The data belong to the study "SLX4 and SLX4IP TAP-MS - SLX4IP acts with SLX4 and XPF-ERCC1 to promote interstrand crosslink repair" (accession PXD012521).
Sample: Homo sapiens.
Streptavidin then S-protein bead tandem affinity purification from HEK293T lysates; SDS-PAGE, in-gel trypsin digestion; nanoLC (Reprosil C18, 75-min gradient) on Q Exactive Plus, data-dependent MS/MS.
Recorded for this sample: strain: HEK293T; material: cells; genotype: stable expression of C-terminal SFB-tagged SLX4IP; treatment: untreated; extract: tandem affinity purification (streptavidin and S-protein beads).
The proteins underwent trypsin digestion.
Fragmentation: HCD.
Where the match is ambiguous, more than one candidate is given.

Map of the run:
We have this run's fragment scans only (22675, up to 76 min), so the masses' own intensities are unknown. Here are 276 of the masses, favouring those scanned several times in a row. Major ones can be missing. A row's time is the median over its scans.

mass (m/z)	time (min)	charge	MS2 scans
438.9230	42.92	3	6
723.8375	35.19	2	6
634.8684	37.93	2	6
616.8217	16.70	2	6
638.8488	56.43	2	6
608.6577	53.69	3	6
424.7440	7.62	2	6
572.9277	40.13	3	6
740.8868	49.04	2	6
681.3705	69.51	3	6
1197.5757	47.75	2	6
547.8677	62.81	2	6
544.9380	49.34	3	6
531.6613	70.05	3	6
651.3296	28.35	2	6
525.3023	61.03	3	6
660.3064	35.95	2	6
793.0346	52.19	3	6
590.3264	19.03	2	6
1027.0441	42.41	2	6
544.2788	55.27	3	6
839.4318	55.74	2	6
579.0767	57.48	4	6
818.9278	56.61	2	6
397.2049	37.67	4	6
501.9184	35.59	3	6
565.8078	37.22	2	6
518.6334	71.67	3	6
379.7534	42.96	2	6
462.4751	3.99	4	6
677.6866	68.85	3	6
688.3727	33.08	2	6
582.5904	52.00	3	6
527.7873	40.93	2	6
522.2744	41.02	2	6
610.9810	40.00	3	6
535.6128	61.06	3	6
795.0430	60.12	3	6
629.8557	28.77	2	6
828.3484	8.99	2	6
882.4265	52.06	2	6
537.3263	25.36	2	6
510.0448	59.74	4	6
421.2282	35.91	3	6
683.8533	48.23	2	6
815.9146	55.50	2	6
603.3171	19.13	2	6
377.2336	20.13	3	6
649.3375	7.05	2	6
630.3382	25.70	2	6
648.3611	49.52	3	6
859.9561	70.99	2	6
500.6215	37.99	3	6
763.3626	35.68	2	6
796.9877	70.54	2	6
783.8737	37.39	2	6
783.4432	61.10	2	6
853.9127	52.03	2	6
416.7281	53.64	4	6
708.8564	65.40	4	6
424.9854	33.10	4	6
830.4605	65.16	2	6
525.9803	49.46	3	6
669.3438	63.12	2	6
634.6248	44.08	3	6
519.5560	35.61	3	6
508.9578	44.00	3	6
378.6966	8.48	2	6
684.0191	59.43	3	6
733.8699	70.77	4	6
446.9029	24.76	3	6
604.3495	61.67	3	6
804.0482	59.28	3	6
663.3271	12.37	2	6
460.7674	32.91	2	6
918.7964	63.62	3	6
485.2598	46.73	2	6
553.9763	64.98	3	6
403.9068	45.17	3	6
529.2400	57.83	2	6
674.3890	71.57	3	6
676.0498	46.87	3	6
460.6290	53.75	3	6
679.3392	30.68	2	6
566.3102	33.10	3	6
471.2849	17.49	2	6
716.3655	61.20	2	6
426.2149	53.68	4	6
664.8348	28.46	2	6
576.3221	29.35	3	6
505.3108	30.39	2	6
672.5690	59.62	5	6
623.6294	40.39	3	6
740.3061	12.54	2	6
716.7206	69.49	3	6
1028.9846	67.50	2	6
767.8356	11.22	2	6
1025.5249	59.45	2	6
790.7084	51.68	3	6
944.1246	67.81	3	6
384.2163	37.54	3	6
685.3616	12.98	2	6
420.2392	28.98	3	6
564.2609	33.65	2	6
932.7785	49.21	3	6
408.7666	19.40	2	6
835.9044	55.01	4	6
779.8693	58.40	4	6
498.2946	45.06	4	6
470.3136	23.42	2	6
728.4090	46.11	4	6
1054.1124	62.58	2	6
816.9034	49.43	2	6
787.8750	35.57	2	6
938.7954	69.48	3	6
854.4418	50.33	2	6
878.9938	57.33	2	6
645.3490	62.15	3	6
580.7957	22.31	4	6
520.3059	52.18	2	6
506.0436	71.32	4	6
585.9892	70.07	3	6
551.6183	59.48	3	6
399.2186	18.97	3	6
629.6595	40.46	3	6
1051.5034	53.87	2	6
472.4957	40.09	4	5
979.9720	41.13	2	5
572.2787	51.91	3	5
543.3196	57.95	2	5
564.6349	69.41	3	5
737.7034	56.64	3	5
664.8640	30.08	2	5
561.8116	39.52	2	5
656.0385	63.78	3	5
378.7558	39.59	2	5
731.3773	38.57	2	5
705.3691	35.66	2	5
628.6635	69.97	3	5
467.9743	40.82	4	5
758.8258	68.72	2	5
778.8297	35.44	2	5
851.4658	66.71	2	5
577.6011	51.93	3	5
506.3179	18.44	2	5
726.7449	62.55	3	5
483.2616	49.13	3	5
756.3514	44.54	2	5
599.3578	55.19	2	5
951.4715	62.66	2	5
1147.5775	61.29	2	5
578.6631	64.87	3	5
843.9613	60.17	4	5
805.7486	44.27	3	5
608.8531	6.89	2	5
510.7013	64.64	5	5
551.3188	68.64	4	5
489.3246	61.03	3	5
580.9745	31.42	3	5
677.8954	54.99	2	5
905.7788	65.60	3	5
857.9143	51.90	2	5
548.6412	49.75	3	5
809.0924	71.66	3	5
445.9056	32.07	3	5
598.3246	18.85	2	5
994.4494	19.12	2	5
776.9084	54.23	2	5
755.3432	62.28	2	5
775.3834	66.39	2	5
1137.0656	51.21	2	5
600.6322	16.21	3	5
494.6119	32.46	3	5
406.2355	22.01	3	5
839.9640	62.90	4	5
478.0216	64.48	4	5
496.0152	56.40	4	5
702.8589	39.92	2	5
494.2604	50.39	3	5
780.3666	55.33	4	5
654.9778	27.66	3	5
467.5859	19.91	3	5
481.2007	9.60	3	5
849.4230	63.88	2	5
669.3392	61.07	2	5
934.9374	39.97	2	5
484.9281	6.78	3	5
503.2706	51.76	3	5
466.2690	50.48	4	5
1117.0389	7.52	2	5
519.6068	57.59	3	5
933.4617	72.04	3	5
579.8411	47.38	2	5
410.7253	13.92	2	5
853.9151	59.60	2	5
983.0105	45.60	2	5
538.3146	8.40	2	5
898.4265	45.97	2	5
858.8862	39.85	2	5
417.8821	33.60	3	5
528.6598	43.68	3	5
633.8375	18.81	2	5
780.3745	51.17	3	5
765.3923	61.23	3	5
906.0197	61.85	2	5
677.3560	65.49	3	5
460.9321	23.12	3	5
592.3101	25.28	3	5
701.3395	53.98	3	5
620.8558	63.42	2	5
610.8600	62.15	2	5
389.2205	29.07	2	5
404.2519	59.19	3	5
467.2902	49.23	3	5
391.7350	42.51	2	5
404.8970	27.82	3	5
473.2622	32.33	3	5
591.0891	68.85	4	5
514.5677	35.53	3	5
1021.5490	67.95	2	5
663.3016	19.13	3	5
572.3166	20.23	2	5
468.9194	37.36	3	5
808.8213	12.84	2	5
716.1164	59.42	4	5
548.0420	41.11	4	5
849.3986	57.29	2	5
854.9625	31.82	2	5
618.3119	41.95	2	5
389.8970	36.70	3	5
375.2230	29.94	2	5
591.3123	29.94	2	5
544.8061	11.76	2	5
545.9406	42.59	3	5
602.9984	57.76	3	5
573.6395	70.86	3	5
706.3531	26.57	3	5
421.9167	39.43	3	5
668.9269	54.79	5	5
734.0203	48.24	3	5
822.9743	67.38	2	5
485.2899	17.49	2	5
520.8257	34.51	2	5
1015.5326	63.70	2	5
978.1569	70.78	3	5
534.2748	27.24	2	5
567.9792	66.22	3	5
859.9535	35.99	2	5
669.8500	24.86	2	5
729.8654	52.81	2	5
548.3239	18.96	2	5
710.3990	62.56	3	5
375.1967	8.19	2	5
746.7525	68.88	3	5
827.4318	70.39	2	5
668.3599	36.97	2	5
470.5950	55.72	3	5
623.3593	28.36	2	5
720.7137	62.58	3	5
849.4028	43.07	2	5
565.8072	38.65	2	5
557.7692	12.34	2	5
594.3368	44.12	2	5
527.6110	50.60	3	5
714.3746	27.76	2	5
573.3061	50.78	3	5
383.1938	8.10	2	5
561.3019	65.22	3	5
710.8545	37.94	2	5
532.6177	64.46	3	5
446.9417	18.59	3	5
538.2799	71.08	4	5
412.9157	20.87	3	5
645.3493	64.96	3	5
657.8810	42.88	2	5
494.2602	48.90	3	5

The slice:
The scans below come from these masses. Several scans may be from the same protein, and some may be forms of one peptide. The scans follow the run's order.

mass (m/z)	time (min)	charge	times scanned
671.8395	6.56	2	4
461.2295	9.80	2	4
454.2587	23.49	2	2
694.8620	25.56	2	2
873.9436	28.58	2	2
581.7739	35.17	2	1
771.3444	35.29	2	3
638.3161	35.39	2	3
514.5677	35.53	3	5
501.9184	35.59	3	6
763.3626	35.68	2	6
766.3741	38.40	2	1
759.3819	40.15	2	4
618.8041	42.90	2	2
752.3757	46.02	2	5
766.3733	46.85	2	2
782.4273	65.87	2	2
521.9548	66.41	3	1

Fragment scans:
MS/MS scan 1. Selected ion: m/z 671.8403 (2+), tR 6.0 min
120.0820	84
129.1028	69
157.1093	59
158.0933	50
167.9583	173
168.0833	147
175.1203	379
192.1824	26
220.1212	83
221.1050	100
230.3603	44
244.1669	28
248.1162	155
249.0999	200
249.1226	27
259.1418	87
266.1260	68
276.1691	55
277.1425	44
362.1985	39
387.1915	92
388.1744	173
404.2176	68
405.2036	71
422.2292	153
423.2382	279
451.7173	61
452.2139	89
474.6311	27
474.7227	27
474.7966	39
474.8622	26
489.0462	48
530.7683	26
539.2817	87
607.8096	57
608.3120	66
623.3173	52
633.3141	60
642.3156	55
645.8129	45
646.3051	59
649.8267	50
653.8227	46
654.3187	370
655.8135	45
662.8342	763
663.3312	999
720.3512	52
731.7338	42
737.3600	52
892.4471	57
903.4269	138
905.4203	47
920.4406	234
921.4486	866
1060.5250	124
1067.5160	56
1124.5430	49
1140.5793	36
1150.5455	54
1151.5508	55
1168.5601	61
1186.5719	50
Fragment matches:
mz,ion
120.0820,immonium F
157.1093,y_1-H2O
158.0933,y_1-NH3
175.1203,y_1
248.1162,b_2-H2O
249.0999,b_2-NH3
249.1226,b_2-H2O iso1
259.1418,y_2-NH3
266.1260,b_2
276.1691,y_2
404.2176,b_3-H2O
405.2036,b_3-NH3
422.2292,b_3
423.2382,y_3
451.7173,b_8-H2O 2+
452.2139,b_8-NH3 2+
530.7683,y_9-NH3 2+
539.2817,y_9 2+
607.8096,y_10 2+
608.3120,y_10 2+ iso1
623.3173,y_5
662.8342,precursor-H2O 2+
663.3312,precursor-NH3 2+
737.3600,y_6
892.4471,a_8
920.4406,b_8
921.4486,y_8
1060.5250,y_9-NH3
1067.5160,b_9
1150.5455,b_10-H2O
1151.5508,b_10-H2O iso1
1168.5601,b_10
Proposed peptides:
1. QHRPSNAEFTR (confidence 99%)

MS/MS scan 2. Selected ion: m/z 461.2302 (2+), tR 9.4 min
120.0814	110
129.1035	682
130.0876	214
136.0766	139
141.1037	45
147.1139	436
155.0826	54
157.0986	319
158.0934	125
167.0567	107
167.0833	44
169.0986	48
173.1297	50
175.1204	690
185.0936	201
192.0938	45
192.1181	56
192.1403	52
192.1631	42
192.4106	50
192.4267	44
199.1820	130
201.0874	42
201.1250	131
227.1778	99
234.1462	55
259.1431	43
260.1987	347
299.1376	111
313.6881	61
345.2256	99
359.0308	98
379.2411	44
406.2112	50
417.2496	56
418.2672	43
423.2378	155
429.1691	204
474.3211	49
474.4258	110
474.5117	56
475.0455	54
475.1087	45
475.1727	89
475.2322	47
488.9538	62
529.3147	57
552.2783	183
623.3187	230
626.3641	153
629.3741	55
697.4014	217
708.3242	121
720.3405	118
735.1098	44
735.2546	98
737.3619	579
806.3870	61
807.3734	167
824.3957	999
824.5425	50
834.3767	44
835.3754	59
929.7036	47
Compared with scan 1, this peptide measures about 421.22 Da lighter. Recurring here: that scan's y_1, y_3, y_5 and y_6.
Fragment matches:
mz,ion
120.0814,immonium F
157.0986,a_2
158.0934,y_1-NH3
167.0833,b_2-H2O
175.1204,y_1
185.0936,b_2
201.0874,int. AE
259.1431,y_2-NH3
299.1376,b_3
406.2112,y_3-NH3
423.2378,y_3
552.2783,y_4
623.3187,y_5
720.3405,y_6-NH3
737.3619,y_6
806.3870,y_7-H2O
807.3734,y_7-NH3
824.3957,y_7
Proposed peptides:
1. PSNAEFTR (confidence 99%)

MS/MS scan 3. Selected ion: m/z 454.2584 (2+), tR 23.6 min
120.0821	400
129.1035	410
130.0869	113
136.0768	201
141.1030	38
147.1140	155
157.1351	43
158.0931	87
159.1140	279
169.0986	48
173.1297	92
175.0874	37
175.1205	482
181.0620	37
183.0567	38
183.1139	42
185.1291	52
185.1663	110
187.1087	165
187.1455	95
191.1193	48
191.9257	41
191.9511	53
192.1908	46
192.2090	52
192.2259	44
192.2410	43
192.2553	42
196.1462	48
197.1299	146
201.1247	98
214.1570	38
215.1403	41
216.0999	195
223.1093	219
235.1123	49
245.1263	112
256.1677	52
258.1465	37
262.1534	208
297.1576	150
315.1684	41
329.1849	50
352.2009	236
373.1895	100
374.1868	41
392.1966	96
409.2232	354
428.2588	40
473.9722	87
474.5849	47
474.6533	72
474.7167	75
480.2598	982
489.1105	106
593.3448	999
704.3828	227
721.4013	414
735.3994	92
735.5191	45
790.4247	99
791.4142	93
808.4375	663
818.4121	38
Fragment matches:
mz,ion
120.0821,immonium F
157.1351,int. LA-CO
158.0931,y_1-NH3
159.1140,a_2
169.0986,b_2-H2O
175.1205,y_1
185.1291,int. LA
187.1087,b_2
216.0999,int. SQ
245.1263,y_2-NH3
262.1534,y_2
297.1576,b_3-H2O
315.1684,b_3
329.1849,int. SQL
352.2009,y_6-H2O 2+
392.1966,y_3-NH3
409.2232,y_3
428.2588,b_4
480.2598,y_4
593.3448,y_5
704.3828,y_6-NH3
721.4013,y_6
790.4247,y_7-H2O
791.4142,y_7-NH3
808.4375,y_7
Proposed peptides:
1. VSQLAFSR (confidence 99%)

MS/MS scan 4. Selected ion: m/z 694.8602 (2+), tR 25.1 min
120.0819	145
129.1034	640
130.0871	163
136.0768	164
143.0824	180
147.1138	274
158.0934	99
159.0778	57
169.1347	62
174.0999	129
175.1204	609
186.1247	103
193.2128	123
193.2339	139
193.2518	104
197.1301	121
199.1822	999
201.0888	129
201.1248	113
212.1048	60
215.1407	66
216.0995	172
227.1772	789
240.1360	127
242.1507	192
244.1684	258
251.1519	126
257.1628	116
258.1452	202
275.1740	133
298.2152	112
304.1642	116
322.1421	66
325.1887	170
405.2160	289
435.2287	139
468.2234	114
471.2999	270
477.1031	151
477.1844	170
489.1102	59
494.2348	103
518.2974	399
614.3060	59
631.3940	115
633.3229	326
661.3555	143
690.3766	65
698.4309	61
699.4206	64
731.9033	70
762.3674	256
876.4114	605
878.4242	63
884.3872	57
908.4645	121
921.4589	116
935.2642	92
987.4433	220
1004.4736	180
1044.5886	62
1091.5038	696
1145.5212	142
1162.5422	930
Fragment matches:
mz,ion
158.0934,y_1-NH3
159.0778,int. AS
175.1204,y_1
197.1301,int. LT-H2O
199.1822,a_2
215.1407,int. LT
216.0995,int. SQ
227.1772,b_2
298.2152,b_3
304.1642,y_2
405.2160,y_3
518.2974,y_4
633.3229,y_5
762.3674,y_6
876.4114,y_7
987.4433,y_8-NH3
1004.4736,y_8
1091.5038,y_9
1145.5212,y_10-NH3
1162.5422,y_10
Proposed peptides:
1. LLASQNEDLTER (confidence 99%)

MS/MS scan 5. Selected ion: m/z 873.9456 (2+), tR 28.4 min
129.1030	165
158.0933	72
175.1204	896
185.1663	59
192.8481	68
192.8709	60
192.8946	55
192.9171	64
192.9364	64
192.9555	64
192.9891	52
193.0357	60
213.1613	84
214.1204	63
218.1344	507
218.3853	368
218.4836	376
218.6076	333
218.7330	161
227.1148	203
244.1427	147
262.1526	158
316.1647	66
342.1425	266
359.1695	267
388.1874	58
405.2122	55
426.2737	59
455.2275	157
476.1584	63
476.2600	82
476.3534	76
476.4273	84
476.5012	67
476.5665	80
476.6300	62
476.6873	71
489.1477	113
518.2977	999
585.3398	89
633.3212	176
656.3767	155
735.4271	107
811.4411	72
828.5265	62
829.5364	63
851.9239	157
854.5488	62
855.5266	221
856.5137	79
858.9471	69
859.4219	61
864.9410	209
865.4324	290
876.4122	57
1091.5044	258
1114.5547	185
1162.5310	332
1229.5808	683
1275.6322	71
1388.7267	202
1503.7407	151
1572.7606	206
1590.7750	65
Compared with scan 4, the neutral mass is about 358.17 Da heavier. Recurring here: scan 4's y_1, y_3, y_4, y_5, y_7 and y_9. Moved by the same mass: that scan's b_2 to 585.3398 (b_5 here), b_3 to 656.3767 (b_6 here).
Fragment matches:
mz,ion
158.0933,y_1-NH3
175.1204,y_1
227.1148,b_2-NH3
244.1427,b_2
342.1425,b_3-NH3
359.1695,b_3
388.1874,y_3-NH3
405.2122,y_3
455.2275,b_4-NH3
518.2977,y_4
585.3398,b_5
633.3212,y_5
656.3767,b_6
864.9410,precursor-H2O 2+
865.4324,precursor-NH3 2+
876.4122,y_7
1091.5044,y_9
1114.5547,b_10
1229.5808,b_11
1275.6322,y_11
1503.7407,y_13
1572.7606,b_14
Proposed peptides:
1. SRDLLASQNEDLTER (confidence 99%)

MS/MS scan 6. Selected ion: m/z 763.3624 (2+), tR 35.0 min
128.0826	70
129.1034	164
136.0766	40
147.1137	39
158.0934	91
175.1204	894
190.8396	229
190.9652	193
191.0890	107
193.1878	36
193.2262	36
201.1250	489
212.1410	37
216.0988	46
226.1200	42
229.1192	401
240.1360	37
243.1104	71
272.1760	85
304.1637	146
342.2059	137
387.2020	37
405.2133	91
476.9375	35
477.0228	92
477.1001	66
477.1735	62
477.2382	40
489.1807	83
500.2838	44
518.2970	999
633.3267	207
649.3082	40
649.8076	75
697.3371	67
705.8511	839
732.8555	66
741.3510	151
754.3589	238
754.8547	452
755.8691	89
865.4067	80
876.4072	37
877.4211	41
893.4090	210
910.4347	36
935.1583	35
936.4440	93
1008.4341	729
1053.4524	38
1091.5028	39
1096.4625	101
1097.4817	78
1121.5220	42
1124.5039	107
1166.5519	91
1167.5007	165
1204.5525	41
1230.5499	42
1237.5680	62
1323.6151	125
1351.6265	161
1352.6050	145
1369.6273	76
Fragment matches: no assignments
Proposed peptides: unassigned

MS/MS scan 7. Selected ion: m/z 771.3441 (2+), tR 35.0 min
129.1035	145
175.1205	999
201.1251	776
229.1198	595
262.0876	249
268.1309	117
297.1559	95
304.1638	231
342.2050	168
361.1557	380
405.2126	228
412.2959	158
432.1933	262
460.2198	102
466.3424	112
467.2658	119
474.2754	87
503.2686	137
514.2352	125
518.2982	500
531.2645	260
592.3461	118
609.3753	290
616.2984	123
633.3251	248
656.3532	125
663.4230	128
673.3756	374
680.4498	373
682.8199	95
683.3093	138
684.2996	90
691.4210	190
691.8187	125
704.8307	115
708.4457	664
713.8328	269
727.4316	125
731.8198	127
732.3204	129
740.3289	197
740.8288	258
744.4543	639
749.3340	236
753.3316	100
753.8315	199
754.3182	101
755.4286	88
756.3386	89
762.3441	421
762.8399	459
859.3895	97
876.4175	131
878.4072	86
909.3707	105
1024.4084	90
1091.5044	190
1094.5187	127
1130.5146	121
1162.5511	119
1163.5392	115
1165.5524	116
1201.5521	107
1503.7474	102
Fragment matches: no assignments
Proposed peptides: no confident match

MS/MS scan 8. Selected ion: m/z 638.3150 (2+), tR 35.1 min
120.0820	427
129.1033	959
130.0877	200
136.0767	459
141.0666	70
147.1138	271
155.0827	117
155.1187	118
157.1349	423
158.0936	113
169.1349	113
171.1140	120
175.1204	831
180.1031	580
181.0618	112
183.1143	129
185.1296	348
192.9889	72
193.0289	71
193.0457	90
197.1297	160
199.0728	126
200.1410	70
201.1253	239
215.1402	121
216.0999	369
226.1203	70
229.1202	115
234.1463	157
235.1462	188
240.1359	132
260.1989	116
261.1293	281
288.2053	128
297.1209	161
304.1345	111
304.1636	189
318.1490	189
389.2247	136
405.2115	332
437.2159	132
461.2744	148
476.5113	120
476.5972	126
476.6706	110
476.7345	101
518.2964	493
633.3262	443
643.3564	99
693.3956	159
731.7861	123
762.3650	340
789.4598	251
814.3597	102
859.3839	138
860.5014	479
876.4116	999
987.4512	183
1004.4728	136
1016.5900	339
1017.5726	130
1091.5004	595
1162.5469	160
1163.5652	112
Compared with scan 4, the neutral mass is about 113.09 Da lighter. The peaks in common include that scan's y_3, y_4, y_5, y_6, y_7, y_8, y_9 and y_10. Shifted by that mass: that scan's b_3 to 185.1296 (b_2 here).
Fragment matches:
mz,ion
157.1349,a_2
158.0936,y_1-NH3
175.1204,y_1
185.1296,b_2
304.1636,y_2
405.2115,y_3
518.2964,y_4
633.3262,y_5
762.3650,y_6
859.3839,y_7-NH3
876.4116,y_7
987.4512,y_8-NH3
1004.4728,y_8
1091.5004,y_9
1162.5469,y_10
Proposed peptides:
1. LASQNEDLTER (confidence 99%)

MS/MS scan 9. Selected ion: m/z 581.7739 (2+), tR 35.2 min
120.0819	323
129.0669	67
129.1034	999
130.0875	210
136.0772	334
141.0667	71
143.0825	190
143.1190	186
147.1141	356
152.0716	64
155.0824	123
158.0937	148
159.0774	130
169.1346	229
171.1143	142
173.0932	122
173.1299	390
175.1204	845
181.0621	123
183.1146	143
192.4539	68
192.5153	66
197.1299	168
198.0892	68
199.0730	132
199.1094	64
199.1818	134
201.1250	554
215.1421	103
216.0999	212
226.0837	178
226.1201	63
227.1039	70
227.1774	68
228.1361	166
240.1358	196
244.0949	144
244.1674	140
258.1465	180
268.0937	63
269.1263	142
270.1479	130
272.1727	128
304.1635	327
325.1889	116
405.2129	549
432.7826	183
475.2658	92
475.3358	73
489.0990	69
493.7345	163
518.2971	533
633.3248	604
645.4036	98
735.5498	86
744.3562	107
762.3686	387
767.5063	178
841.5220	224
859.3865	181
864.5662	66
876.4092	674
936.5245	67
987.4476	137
Against scan 8, this peptide measures about 113.08 Da lighter. Shared peaks include scan 8's y_1, y_2, y_3, y_4, y_5, y_6 and y_7.
Fragment matches:
mz,ion
141.0667,b_2-H2O
158.0937,y_1-NH3
159.0774,b_2
175.1204,y_1
269.1263,b_3-H2O
304.1635,y_2
405.2129,y_3
493.7345,y_8-H2O 2+
518.2971,y_4
633.3248,y_5
744.3562,y_6-H2O
762.3686,y_6
859.3865,b_8
876.4092,y_7
987.4476,y_8-NH3
Proposed peptides:
1. ASQNEDLTER (confidence 99%)

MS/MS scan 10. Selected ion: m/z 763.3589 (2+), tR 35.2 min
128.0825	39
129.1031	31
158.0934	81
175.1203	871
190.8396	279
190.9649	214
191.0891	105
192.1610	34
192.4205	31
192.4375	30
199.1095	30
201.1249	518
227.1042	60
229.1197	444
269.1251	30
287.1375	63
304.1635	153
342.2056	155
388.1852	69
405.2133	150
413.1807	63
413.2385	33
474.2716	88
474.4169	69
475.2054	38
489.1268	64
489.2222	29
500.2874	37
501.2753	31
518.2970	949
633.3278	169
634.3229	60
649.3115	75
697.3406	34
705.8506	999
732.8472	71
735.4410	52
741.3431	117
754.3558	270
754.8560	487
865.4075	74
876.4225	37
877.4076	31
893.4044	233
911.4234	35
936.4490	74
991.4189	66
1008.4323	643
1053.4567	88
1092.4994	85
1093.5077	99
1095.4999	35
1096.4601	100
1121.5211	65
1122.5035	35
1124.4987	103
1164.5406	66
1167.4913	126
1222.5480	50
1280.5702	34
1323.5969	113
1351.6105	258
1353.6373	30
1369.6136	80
Fragment matches: no assignments
Proposed peptides: unidentified

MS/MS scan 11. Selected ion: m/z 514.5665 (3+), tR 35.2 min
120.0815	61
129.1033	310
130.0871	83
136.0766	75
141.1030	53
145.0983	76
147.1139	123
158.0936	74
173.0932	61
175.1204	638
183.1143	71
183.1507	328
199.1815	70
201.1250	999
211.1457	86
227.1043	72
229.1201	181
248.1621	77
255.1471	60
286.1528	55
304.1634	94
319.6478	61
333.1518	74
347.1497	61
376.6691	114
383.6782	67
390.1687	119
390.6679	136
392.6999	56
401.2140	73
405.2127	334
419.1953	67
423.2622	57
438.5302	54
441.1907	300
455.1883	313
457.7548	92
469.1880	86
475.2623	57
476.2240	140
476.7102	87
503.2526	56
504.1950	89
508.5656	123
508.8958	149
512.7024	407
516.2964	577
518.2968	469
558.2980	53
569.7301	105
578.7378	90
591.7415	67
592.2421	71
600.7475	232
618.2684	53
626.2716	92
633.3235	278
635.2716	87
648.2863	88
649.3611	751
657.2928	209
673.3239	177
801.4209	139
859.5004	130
Compared with scan 4, this peptide measures about 152.97 Da heavier. Recurring here: that scan's y_1, y_2, y_3, y_4 and y_5.
Fragment matches:
mz,ion
158.0936,y_1-NH3
175.1204,y_1
201.1250,a_2
229.1201,b_2
286.1528,y_2-H2O
304.1634,y_2
405.2127,y_3
438.5302,y_11 3+
476.2240,y_12 3+
508.5656,precursor-H2O 3+
508.8958,precursor-NH3 3+
512.7024,y_8-H2O 2+
518.2968,y_4
591.7415,y_10-H2O 2+
592.2421,y_10-H2O 2+ iso1
600.7475,y_10 2+
633.3235,y_5
648.2863,y_11-H2O 2+
657.2928,y_11 2+
Proposed peptides:
1. DLLASQNEDLTER with a calcium ion in place of two protons (+37.947 Da); the site is not settled (confidence 90%)

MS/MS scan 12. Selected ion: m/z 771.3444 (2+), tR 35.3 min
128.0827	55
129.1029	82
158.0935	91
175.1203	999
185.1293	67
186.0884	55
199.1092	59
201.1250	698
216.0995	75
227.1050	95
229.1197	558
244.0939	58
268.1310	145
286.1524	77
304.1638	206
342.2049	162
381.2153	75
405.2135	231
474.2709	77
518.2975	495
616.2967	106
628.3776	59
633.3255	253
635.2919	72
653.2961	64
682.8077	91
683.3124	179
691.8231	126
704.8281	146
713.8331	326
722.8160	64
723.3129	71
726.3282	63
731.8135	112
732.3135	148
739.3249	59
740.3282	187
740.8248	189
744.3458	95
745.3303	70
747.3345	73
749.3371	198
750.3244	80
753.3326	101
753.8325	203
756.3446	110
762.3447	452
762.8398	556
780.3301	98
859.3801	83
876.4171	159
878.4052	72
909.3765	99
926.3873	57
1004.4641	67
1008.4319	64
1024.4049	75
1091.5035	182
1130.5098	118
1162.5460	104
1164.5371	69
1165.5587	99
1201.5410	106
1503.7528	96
Fragment matches: no assignments
Proposed peptides: not identified

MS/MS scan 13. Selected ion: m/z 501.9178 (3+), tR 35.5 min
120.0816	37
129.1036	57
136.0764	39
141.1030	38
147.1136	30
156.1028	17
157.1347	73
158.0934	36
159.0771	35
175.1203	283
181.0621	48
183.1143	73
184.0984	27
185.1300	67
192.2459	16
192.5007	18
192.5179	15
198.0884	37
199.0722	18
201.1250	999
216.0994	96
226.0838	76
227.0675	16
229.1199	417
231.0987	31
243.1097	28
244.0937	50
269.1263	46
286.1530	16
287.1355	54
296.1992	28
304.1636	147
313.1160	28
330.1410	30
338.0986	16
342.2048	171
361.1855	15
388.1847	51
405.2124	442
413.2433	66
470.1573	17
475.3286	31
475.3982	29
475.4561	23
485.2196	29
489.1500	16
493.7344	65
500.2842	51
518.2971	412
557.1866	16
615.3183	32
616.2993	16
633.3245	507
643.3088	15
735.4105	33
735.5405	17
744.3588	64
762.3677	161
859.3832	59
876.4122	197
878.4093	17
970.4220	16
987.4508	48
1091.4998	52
Compared with scan 11, the neutral mass is about 37.95 Da lighter. Recurring here: scan 11's b_2, y_1, y_2, y_3, y_4 and y_5.
Fragment matches:
mz,ion
157.1347,int. LA-CO
158.0934,y_1-NH3
159.0771,int. AS
175.1203,y_1
185.1300,int. LA
198.0884,int. SQ-H2O
201.1250,a_2
216.0994,int. SQ
226.0838,int. NE-H2O
229.1199,b_2
231.0987,int. TE
243.1097,int. QN
244.0937,int. NE
286.1530,y_2-H2O
287.1355,y_2-NH3
304.1636,y_2
330.1410,int. SQN
342.2048,b_3
388.1847,y_3-NH3
405.2124,y_3
413.2433,b_4
493.7344,y_8-H2O 2+
500.2842,y_4-H2O
518.2971,y_4
615.3183,y_5-H2O
616.2993,y_5-NH3
633.3245,y_5
744.3588,y_6-H2O
762.3677,y_6
859.3832,y_7-NH3
876.4122,y_7
987.4508,y_8-NH3
1091.4998,y_9
Proposed peptides:
1. DLLASQNEDLTER (confidence 99%)

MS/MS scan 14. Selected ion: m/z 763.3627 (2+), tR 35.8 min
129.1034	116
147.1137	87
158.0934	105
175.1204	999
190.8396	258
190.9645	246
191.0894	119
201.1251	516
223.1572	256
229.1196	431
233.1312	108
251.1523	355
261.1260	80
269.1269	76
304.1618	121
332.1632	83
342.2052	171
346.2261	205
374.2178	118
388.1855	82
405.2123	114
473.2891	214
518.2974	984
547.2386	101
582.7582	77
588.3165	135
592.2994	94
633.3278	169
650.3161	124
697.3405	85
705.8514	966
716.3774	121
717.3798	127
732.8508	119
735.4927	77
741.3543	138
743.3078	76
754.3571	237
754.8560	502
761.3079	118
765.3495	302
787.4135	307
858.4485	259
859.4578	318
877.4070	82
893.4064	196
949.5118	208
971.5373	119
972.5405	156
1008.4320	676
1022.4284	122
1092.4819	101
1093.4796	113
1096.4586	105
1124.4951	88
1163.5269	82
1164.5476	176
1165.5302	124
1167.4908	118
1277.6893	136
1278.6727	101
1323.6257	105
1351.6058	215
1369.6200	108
Fragment matches: no assignments
Proposed peptides: no peptide assigned

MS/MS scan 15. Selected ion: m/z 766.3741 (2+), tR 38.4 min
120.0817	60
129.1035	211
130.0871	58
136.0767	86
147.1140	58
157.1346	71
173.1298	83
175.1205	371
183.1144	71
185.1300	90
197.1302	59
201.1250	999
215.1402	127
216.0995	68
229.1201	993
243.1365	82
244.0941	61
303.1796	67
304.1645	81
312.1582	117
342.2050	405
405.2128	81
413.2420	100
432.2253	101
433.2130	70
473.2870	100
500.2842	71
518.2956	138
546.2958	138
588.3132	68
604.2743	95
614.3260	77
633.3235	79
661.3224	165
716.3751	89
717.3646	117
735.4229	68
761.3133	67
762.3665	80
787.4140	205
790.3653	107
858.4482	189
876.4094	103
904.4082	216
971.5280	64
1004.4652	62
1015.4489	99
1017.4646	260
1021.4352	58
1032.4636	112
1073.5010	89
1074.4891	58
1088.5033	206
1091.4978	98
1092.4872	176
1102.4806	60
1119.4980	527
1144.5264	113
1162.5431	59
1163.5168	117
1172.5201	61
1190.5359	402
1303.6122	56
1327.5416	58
Fragment matches:
mz,ion
157.1346,int. LA-CO
175.1205,y_1
185.1300,int. LA
201.1250,a_2
215.1402,int. LT[Formyl]-CO
216.0995,int. SQ
229.1201,b_2
243.1365,int. LT[Formyl]
244.0941,int. NE
304.1645,y_2
342.2050,b_3
413.2420,b_4
433.2130,y_3
546.2958,y_4
661.3224,y_5
790.3653,y_6
904.4082,y_7
1015.4489,y_8-NH3
1032.4636,y_8
1102.4806,y_9-NH3
1119.4980,y_9
1172.5201,y_10-H2O
1190.5359,y_10
1303.6122,y_11
Proposed peptides:
1. DLLASQNEDLT[Formyl]ER (confidence 35%)
2. DLLAS[Formyl]QNEDLTER (confidence 10%)
Same sequence; the site is what is uncertain.

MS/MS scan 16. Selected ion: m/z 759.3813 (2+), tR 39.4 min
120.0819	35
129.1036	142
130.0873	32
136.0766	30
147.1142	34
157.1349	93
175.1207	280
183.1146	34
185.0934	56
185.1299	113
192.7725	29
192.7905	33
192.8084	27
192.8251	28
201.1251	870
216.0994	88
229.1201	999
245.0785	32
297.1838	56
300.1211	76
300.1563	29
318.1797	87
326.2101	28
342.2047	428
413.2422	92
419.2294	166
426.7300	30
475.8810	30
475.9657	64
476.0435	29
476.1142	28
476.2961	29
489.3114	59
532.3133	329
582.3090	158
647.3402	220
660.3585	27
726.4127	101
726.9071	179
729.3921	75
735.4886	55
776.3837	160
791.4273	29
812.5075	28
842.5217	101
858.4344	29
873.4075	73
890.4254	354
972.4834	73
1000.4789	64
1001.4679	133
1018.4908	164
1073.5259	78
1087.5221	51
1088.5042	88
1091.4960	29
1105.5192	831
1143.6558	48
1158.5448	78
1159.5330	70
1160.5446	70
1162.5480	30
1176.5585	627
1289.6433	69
Compared with scan 13, the neutral mass is about 14.02 Da heavier. The peaks in common include that scan's b_2, b_3, b_4 and y_1. Shifted by that mass: that scan's y_2 to 318.1797, y_3 to 419.2294, y_4 to 532.3133, y_5 to 647.3402, y_6 to 776.3837.
Fragment matches:
mz,ion
157.1349,int. LA-CO
175.1207,y_1
185.1299,int. LA
201.1251,a_2
216.0994,int. SQ
229.1201,b_2
245.0785,int. ED
318.1797,y_2
342.2047,b_3
413.2422,b_4
419.2294,y_3
532.3133,y_4
647.3402,y_5
776.3837,y_6
873.4075,y_7-NH3
890.4254,y_7
1000.4789,y_8-H2O
1001.4679,y_8-NH3
1018.4908,y_8
1105.5192,y_9
1158.5448,y_10-H2O
1159.5330,y_10-NH3
1160.5446,y_10-NH3 iso1
1176.5585,y_10
1289.6433,y_11
Proposed peptides:
1. DLLASQNEDLTE[Methyl]R (confidence 90%)

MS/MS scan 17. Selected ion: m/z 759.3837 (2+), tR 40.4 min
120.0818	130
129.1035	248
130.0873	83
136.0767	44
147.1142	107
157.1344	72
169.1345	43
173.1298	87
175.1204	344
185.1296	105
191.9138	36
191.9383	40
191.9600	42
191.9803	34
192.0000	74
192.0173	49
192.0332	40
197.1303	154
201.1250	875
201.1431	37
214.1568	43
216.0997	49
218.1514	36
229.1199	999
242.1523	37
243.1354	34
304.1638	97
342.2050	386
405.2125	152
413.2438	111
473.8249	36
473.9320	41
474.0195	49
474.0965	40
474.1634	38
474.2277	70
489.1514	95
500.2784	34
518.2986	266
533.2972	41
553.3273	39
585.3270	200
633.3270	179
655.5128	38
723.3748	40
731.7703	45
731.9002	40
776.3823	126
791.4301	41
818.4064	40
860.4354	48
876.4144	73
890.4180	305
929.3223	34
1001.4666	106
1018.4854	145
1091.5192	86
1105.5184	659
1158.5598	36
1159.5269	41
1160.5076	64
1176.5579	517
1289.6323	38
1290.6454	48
Same precursor as scan 16. A modification may sit on another residue here, which would move the fragments between the two sites. The peaks in common include scan 16's b_4, y_1, y_6, y_7, y_8, y_9, y_10 and y_11.
Fragment matches:
mz,ion
157.1344,int. LA-CO
175.1204,y_1
185.1296,int. LA
201.1250,a_2
216.0997,int. SQ
229.1199,b_2
304.1638,y_2
342.2050,b_3
405.2125,y_3
413.2438,b_4
500.2784,b_5
518.2986,y_4
633.3270,y_5
776.3823,y_6
890.4180,y_7
1001.4666,y_8-NH3
1018.4854,y_8
1105.5184,y_9
1158.5598,y_10-H2O
1159.5269,y_10-NH3
1176.5579,y_10
1289.6323,y_11
1290.6454,y_11 iso1
Proposed peptides:
1. DLLASQNE[Methyl]DLTER (confidence 90%)

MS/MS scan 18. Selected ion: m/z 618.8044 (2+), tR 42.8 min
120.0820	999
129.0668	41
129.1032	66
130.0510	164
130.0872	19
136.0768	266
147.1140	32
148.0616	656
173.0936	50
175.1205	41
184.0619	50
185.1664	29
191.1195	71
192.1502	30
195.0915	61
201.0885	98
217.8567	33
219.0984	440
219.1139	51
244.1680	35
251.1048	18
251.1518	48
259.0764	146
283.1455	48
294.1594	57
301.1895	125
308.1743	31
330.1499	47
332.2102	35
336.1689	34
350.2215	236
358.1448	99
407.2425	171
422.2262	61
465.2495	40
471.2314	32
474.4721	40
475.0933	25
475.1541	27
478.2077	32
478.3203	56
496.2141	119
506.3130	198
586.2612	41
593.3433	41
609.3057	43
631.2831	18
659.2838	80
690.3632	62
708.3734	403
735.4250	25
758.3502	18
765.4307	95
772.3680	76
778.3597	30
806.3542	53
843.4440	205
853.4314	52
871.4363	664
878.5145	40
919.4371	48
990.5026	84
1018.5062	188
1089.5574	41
Fragment matches:
mz,ion
120.0820,immonium F
130.0510,y_1-H2O
136.0768,immonium Y
148.0616,y_1
185.1664,a_2
191.1195,int. FA-CO
201.0885,y_2-H2O
219.0984,y_2
219.1139,int. FA
251.1518,int. LH
294.1594,int. HGV
308.1743,int. LHG
332.2102,b_3-H2O
350.2215,b_3
407.2425,b_4
478.3203,a_5
506.3130,b_5
593.3433,b_6
690.3632,b_7-H2O
708.3734,b_7
843.4440,a_8
853.4314,b_8-H2O
871.4363,b_8
1018.5062,b_9
Proposed peptides:
1. VLHGVSDYFAE (confidence 99%)

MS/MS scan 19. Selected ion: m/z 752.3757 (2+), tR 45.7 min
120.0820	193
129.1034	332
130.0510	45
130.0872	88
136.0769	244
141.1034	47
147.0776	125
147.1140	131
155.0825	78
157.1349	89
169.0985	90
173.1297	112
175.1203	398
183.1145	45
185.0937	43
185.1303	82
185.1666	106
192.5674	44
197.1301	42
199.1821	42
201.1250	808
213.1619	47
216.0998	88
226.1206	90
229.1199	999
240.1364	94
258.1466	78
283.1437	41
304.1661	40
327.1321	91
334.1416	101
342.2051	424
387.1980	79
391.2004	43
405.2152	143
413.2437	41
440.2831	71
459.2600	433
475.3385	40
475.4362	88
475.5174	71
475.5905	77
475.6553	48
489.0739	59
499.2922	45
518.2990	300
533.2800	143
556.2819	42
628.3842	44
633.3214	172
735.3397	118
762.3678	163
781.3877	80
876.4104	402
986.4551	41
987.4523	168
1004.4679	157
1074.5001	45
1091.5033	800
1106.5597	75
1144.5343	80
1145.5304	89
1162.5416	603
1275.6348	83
The same neutral mass as scan 13, in a different charge state, but 10 min later. Recurring here: that scan's y_1, y_2, y_3, y_4, y_5, y_6, y_7 and y_9.
Fragment matches:
mz,ion
157.1349,int. LA-CO
175.1203,y_1
185.1303,int. LA
201.1250,a_2
216.0998,int. SQ
229.1199,b_2
304.1661,y_2
342.2051,b_3
387.1980,y_3-H2O
405.2152,y_3
413.2437,b_4
518.2990,y_4
633.3214,y_5
762.3678,y_6
876.4104,y_7
986.4551,b_9
987.4523,y_8-NH3
1004.4679,y_8
1091.5033,y_9
1144.5343,y_10-H2O
1145.5304,y_10-NH3
1162.5416,y_10
1275.6348,y_11
Proposed peptides:
1. DLLASQNEDLTER (confidence 99%)

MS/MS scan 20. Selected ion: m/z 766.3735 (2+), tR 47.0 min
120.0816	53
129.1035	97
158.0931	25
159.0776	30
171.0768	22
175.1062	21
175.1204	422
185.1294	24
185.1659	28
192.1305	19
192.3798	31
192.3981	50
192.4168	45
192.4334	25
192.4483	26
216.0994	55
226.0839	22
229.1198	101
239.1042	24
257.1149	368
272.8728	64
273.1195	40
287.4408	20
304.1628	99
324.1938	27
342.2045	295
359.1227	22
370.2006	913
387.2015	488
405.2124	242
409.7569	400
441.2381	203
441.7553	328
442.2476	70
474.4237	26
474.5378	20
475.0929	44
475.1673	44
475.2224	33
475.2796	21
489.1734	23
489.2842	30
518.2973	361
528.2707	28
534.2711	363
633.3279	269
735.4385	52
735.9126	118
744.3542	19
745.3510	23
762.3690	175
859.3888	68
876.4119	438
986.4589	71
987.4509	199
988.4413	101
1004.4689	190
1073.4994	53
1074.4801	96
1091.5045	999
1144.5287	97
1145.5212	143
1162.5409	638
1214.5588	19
Compared with scan 19, this peptide measures about 28.00 Da heavier. The peaks in common include scan 19's y_3, y_4, y_5, y_6, y_7, y_8, y_9 and y_10. Shifted by that mass: scan 19's b_2 to 257.1149, b_3 to 370.2006, b_4 to 441.2381.
Fragment matches:
mz,ion
158.0931,y_1-NH3
159.0776,int. AS
175.1204,y_1
185.1294,int. LA
216.0994,int. SQ
229.1198,a_2
239.1042,b_2-H2O
257.1149,b_2
304.1628,y_2
342.2045,a_3
359.1227,int. NED
370.2006,b_3
387.2015,y_3-H2O
405.2124,y_3
441.2381,b_4
518.2973,y_4
528.2707,b_5
633.3279,y_5
744.3542,y_6-H2O
762.3690,y_6
859.3888,y_7-NH3
876.4119,y_7
986.4589,y_8-H2O
987.4509,y_8-NH3
1004.4689,y_8
1073.4994,y_9-H2O
1074.4801,y_9-NH3
1091.5045,y_9
1144.5287,y_10-H2O
1145.5212,y_10-NH3
1162.5409,y_10
Proposed peptides:
1. [Formyl]-DLLASQNEDLTER (confidence 90%)

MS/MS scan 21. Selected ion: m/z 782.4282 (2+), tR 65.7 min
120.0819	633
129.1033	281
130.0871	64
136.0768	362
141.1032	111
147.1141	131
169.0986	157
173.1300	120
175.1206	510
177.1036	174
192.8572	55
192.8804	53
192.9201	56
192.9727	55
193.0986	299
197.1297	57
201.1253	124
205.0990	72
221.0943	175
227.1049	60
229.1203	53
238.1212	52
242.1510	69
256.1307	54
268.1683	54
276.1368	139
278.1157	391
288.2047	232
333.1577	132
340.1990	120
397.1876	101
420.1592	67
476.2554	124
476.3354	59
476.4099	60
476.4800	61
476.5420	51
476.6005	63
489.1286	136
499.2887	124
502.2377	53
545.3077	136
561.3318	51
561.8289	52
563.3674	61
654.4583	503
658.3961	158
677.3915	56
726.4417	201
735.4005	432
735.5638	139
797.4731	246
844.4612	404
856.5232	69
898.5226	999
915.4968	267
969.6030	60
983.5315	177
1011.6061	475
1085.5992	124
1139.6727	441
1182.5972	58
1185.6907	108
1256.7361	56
Fragment matches:
mz,ion
120.0819,immonium F
136.0768,immonium Y
175.1206,y_1
177.1036,int. GF-CO
193.0986,a_2
205.0990,int. GF
221.0943,b_2
242.1510,int. QI
276.1368,int. FQ
278.1157,b_3
333.1577,int. GFQ
561.3318,y_9-H2O 2+
561.8289,y_9-NH3 2+
563.3674,y_4
726.4417,y_5
797.4731,y_6
898.5226,y_7
1011.6061,y_8
1139.6727,y_9
Proposed peptides:
1. GYGFQITAYFLKR (confidence 99%)

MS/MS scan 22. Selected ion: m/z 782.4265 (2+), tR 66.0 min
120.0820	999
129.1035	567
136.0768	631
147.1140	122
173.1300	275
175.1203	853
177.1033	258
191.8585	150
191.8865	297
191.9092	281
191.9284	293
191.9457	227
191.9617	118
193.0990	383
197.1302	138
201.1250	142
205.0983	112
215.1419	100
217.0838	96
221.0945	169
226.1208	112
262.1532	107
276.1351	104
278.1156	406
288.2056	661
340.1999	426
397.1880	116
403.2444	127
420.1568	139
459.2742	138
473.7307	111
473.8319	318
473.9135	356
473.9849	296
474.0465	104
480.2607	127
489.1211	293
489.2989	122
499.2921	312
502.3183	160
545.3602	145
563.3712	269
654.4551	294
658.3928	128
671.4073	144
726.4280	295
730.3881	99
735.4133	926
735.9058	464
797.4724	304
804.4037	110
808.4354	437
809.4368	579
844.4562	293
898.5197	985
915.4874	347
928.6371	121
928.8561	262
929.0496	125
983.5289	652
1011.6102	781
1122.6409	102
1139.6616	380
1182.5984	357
The same precursor as scan 21 and at about the same time. Recurring here: scan 21's b_3, y_1, y_4, y_5, y_6, y_7, y_8 and y_9.
Fragment matches:
mz,ion
120.0820,immonium F
136.0768,immonium Y
175.1203,y_1
193.0990,a_2
221.0945,b_2
278.1156,b_3
545.3602,y_4-H2O
563.3712,y_4
726.4280,y_5
797.4724,y_6
898.5197,y_7
1011.6102,y_8
1122.6409,y_9-NH3
1139.6616,y_9
Proposed peptides:
1. GYGFQITAYFLKR (confidence 99%)

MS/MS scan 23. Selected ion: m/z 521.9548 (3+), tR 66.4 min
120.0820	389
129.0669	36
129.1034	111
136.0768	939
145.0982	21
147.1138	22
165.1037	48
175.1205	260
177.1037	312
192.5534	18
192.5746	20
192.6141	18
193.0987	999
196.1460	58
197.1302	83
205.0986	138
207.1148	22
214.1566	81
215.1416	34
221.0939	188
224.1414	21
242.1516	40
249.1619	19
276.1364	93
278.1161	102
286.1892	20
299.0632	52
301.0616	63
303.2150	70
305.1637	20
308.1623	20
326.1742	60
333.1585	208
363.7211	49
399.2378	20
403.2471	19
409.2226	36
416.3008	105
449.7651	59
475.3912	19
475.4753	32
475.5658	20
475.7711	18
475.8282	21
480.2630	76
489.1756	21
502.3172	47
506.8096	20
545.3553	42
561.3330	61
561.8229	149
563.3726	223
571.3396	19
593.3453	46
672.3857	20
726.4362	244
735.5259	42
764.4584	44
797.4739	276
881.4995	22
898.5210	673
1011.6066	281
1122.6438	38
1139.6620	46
The same neutral mass as scan 21, at another charge. The peaks in common include that scan's b_3, y_1, y_4, y_5, y_6, y_7, y_8 and y_9.
Fragment matches:
mz,ion
120.0820,immonium F
136.0768,immonium Y
175.1205,y_1
177.1037,int. GF-CO
193.0987,a_2
197.1302,int. IT-H2O
205.0986,int. GF
214.1566,int. QI-CO
215.1416,int. IT
221.0939,b_2
242.1516,int. QI
276.1364,int. FQ
278.1161,b_3
286.1892,y_2-NH3
303.2150,y_2
333.1585,int. GFQ
363.7211,y_5 2+
399.2378,y_6 2+
416.3008,y_3
449.7651,y_7 2+
561.3330,y_9-H2O 2+
561.8229,y_9-NH3 2+
563.3726,y_4
672.3857,y_11 2+
726.4362,y_5
797.4739,y_6
881.4995,y_7-NH3
898.5210,y_7
1011.6066,y_8
1122.6438,y_9-NH3
1139.6620,y_9
Proposed peptides:
1. GYGFQITAYFLKR (confidence 99%)

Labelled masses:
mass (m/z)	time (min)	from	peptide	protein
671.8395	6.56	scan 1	QHRPSNAEFTR	SLX4IP
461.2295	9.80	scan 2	PSNAEFTR	SLX4IP
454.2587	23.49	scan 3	VSQLAFSR	SLX4IP
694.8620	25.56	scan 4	LLASQNEDLTER	SLX4IP
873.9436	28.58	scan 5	SRDLLASQNEDLTER	SLX4IP
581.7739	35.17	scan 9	ASQNEDLTER	SLX4IP
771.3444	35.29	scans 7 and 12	unknown	-
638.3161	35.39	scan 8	LASQNEDLTER	SLX4IP
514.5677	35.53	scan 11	DLLASQNEDLTER with a calcium ion in place of two protons (+37.947 Da) (unlocalised)	SLX4IP
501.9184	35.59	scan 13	DLLASQNEDLTER	SLX4IP
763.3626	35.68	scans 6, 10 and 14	unknown	-
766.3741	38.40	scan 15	DLLASQNEDLT[Formyl]ER (only a guess)	SLX4IP, if the peptide is right
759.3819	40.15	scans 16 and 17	DLLASQNEDLTE[Methyl]R	SLX4IP
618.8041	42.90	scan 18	VLHGVSDYFAE	SLX4IP
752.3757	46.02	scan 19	DLLASQNEDLTER	SLX4IP
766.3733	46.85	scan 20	[Formyl]-DLLASQNEDLTER	SLX4IP
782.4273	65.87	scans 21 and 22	GYGFQITAYFLKR	SLX4IP
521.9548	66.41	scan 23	GYGFQITAYFLKR	SLX4IP

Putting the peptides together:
- Scans 1, 2, 3, 4, 5, 8, 9, 11, 13, 16, 17, 18, 19, 20, 21, 22 and 23: 10 peptides of Protein SLX4IP (SLX4IP, Q5VYV7). These scans cover residues 62-72, 80-92 and 118-149 of its 408 residues. Scan 15 may belong here too.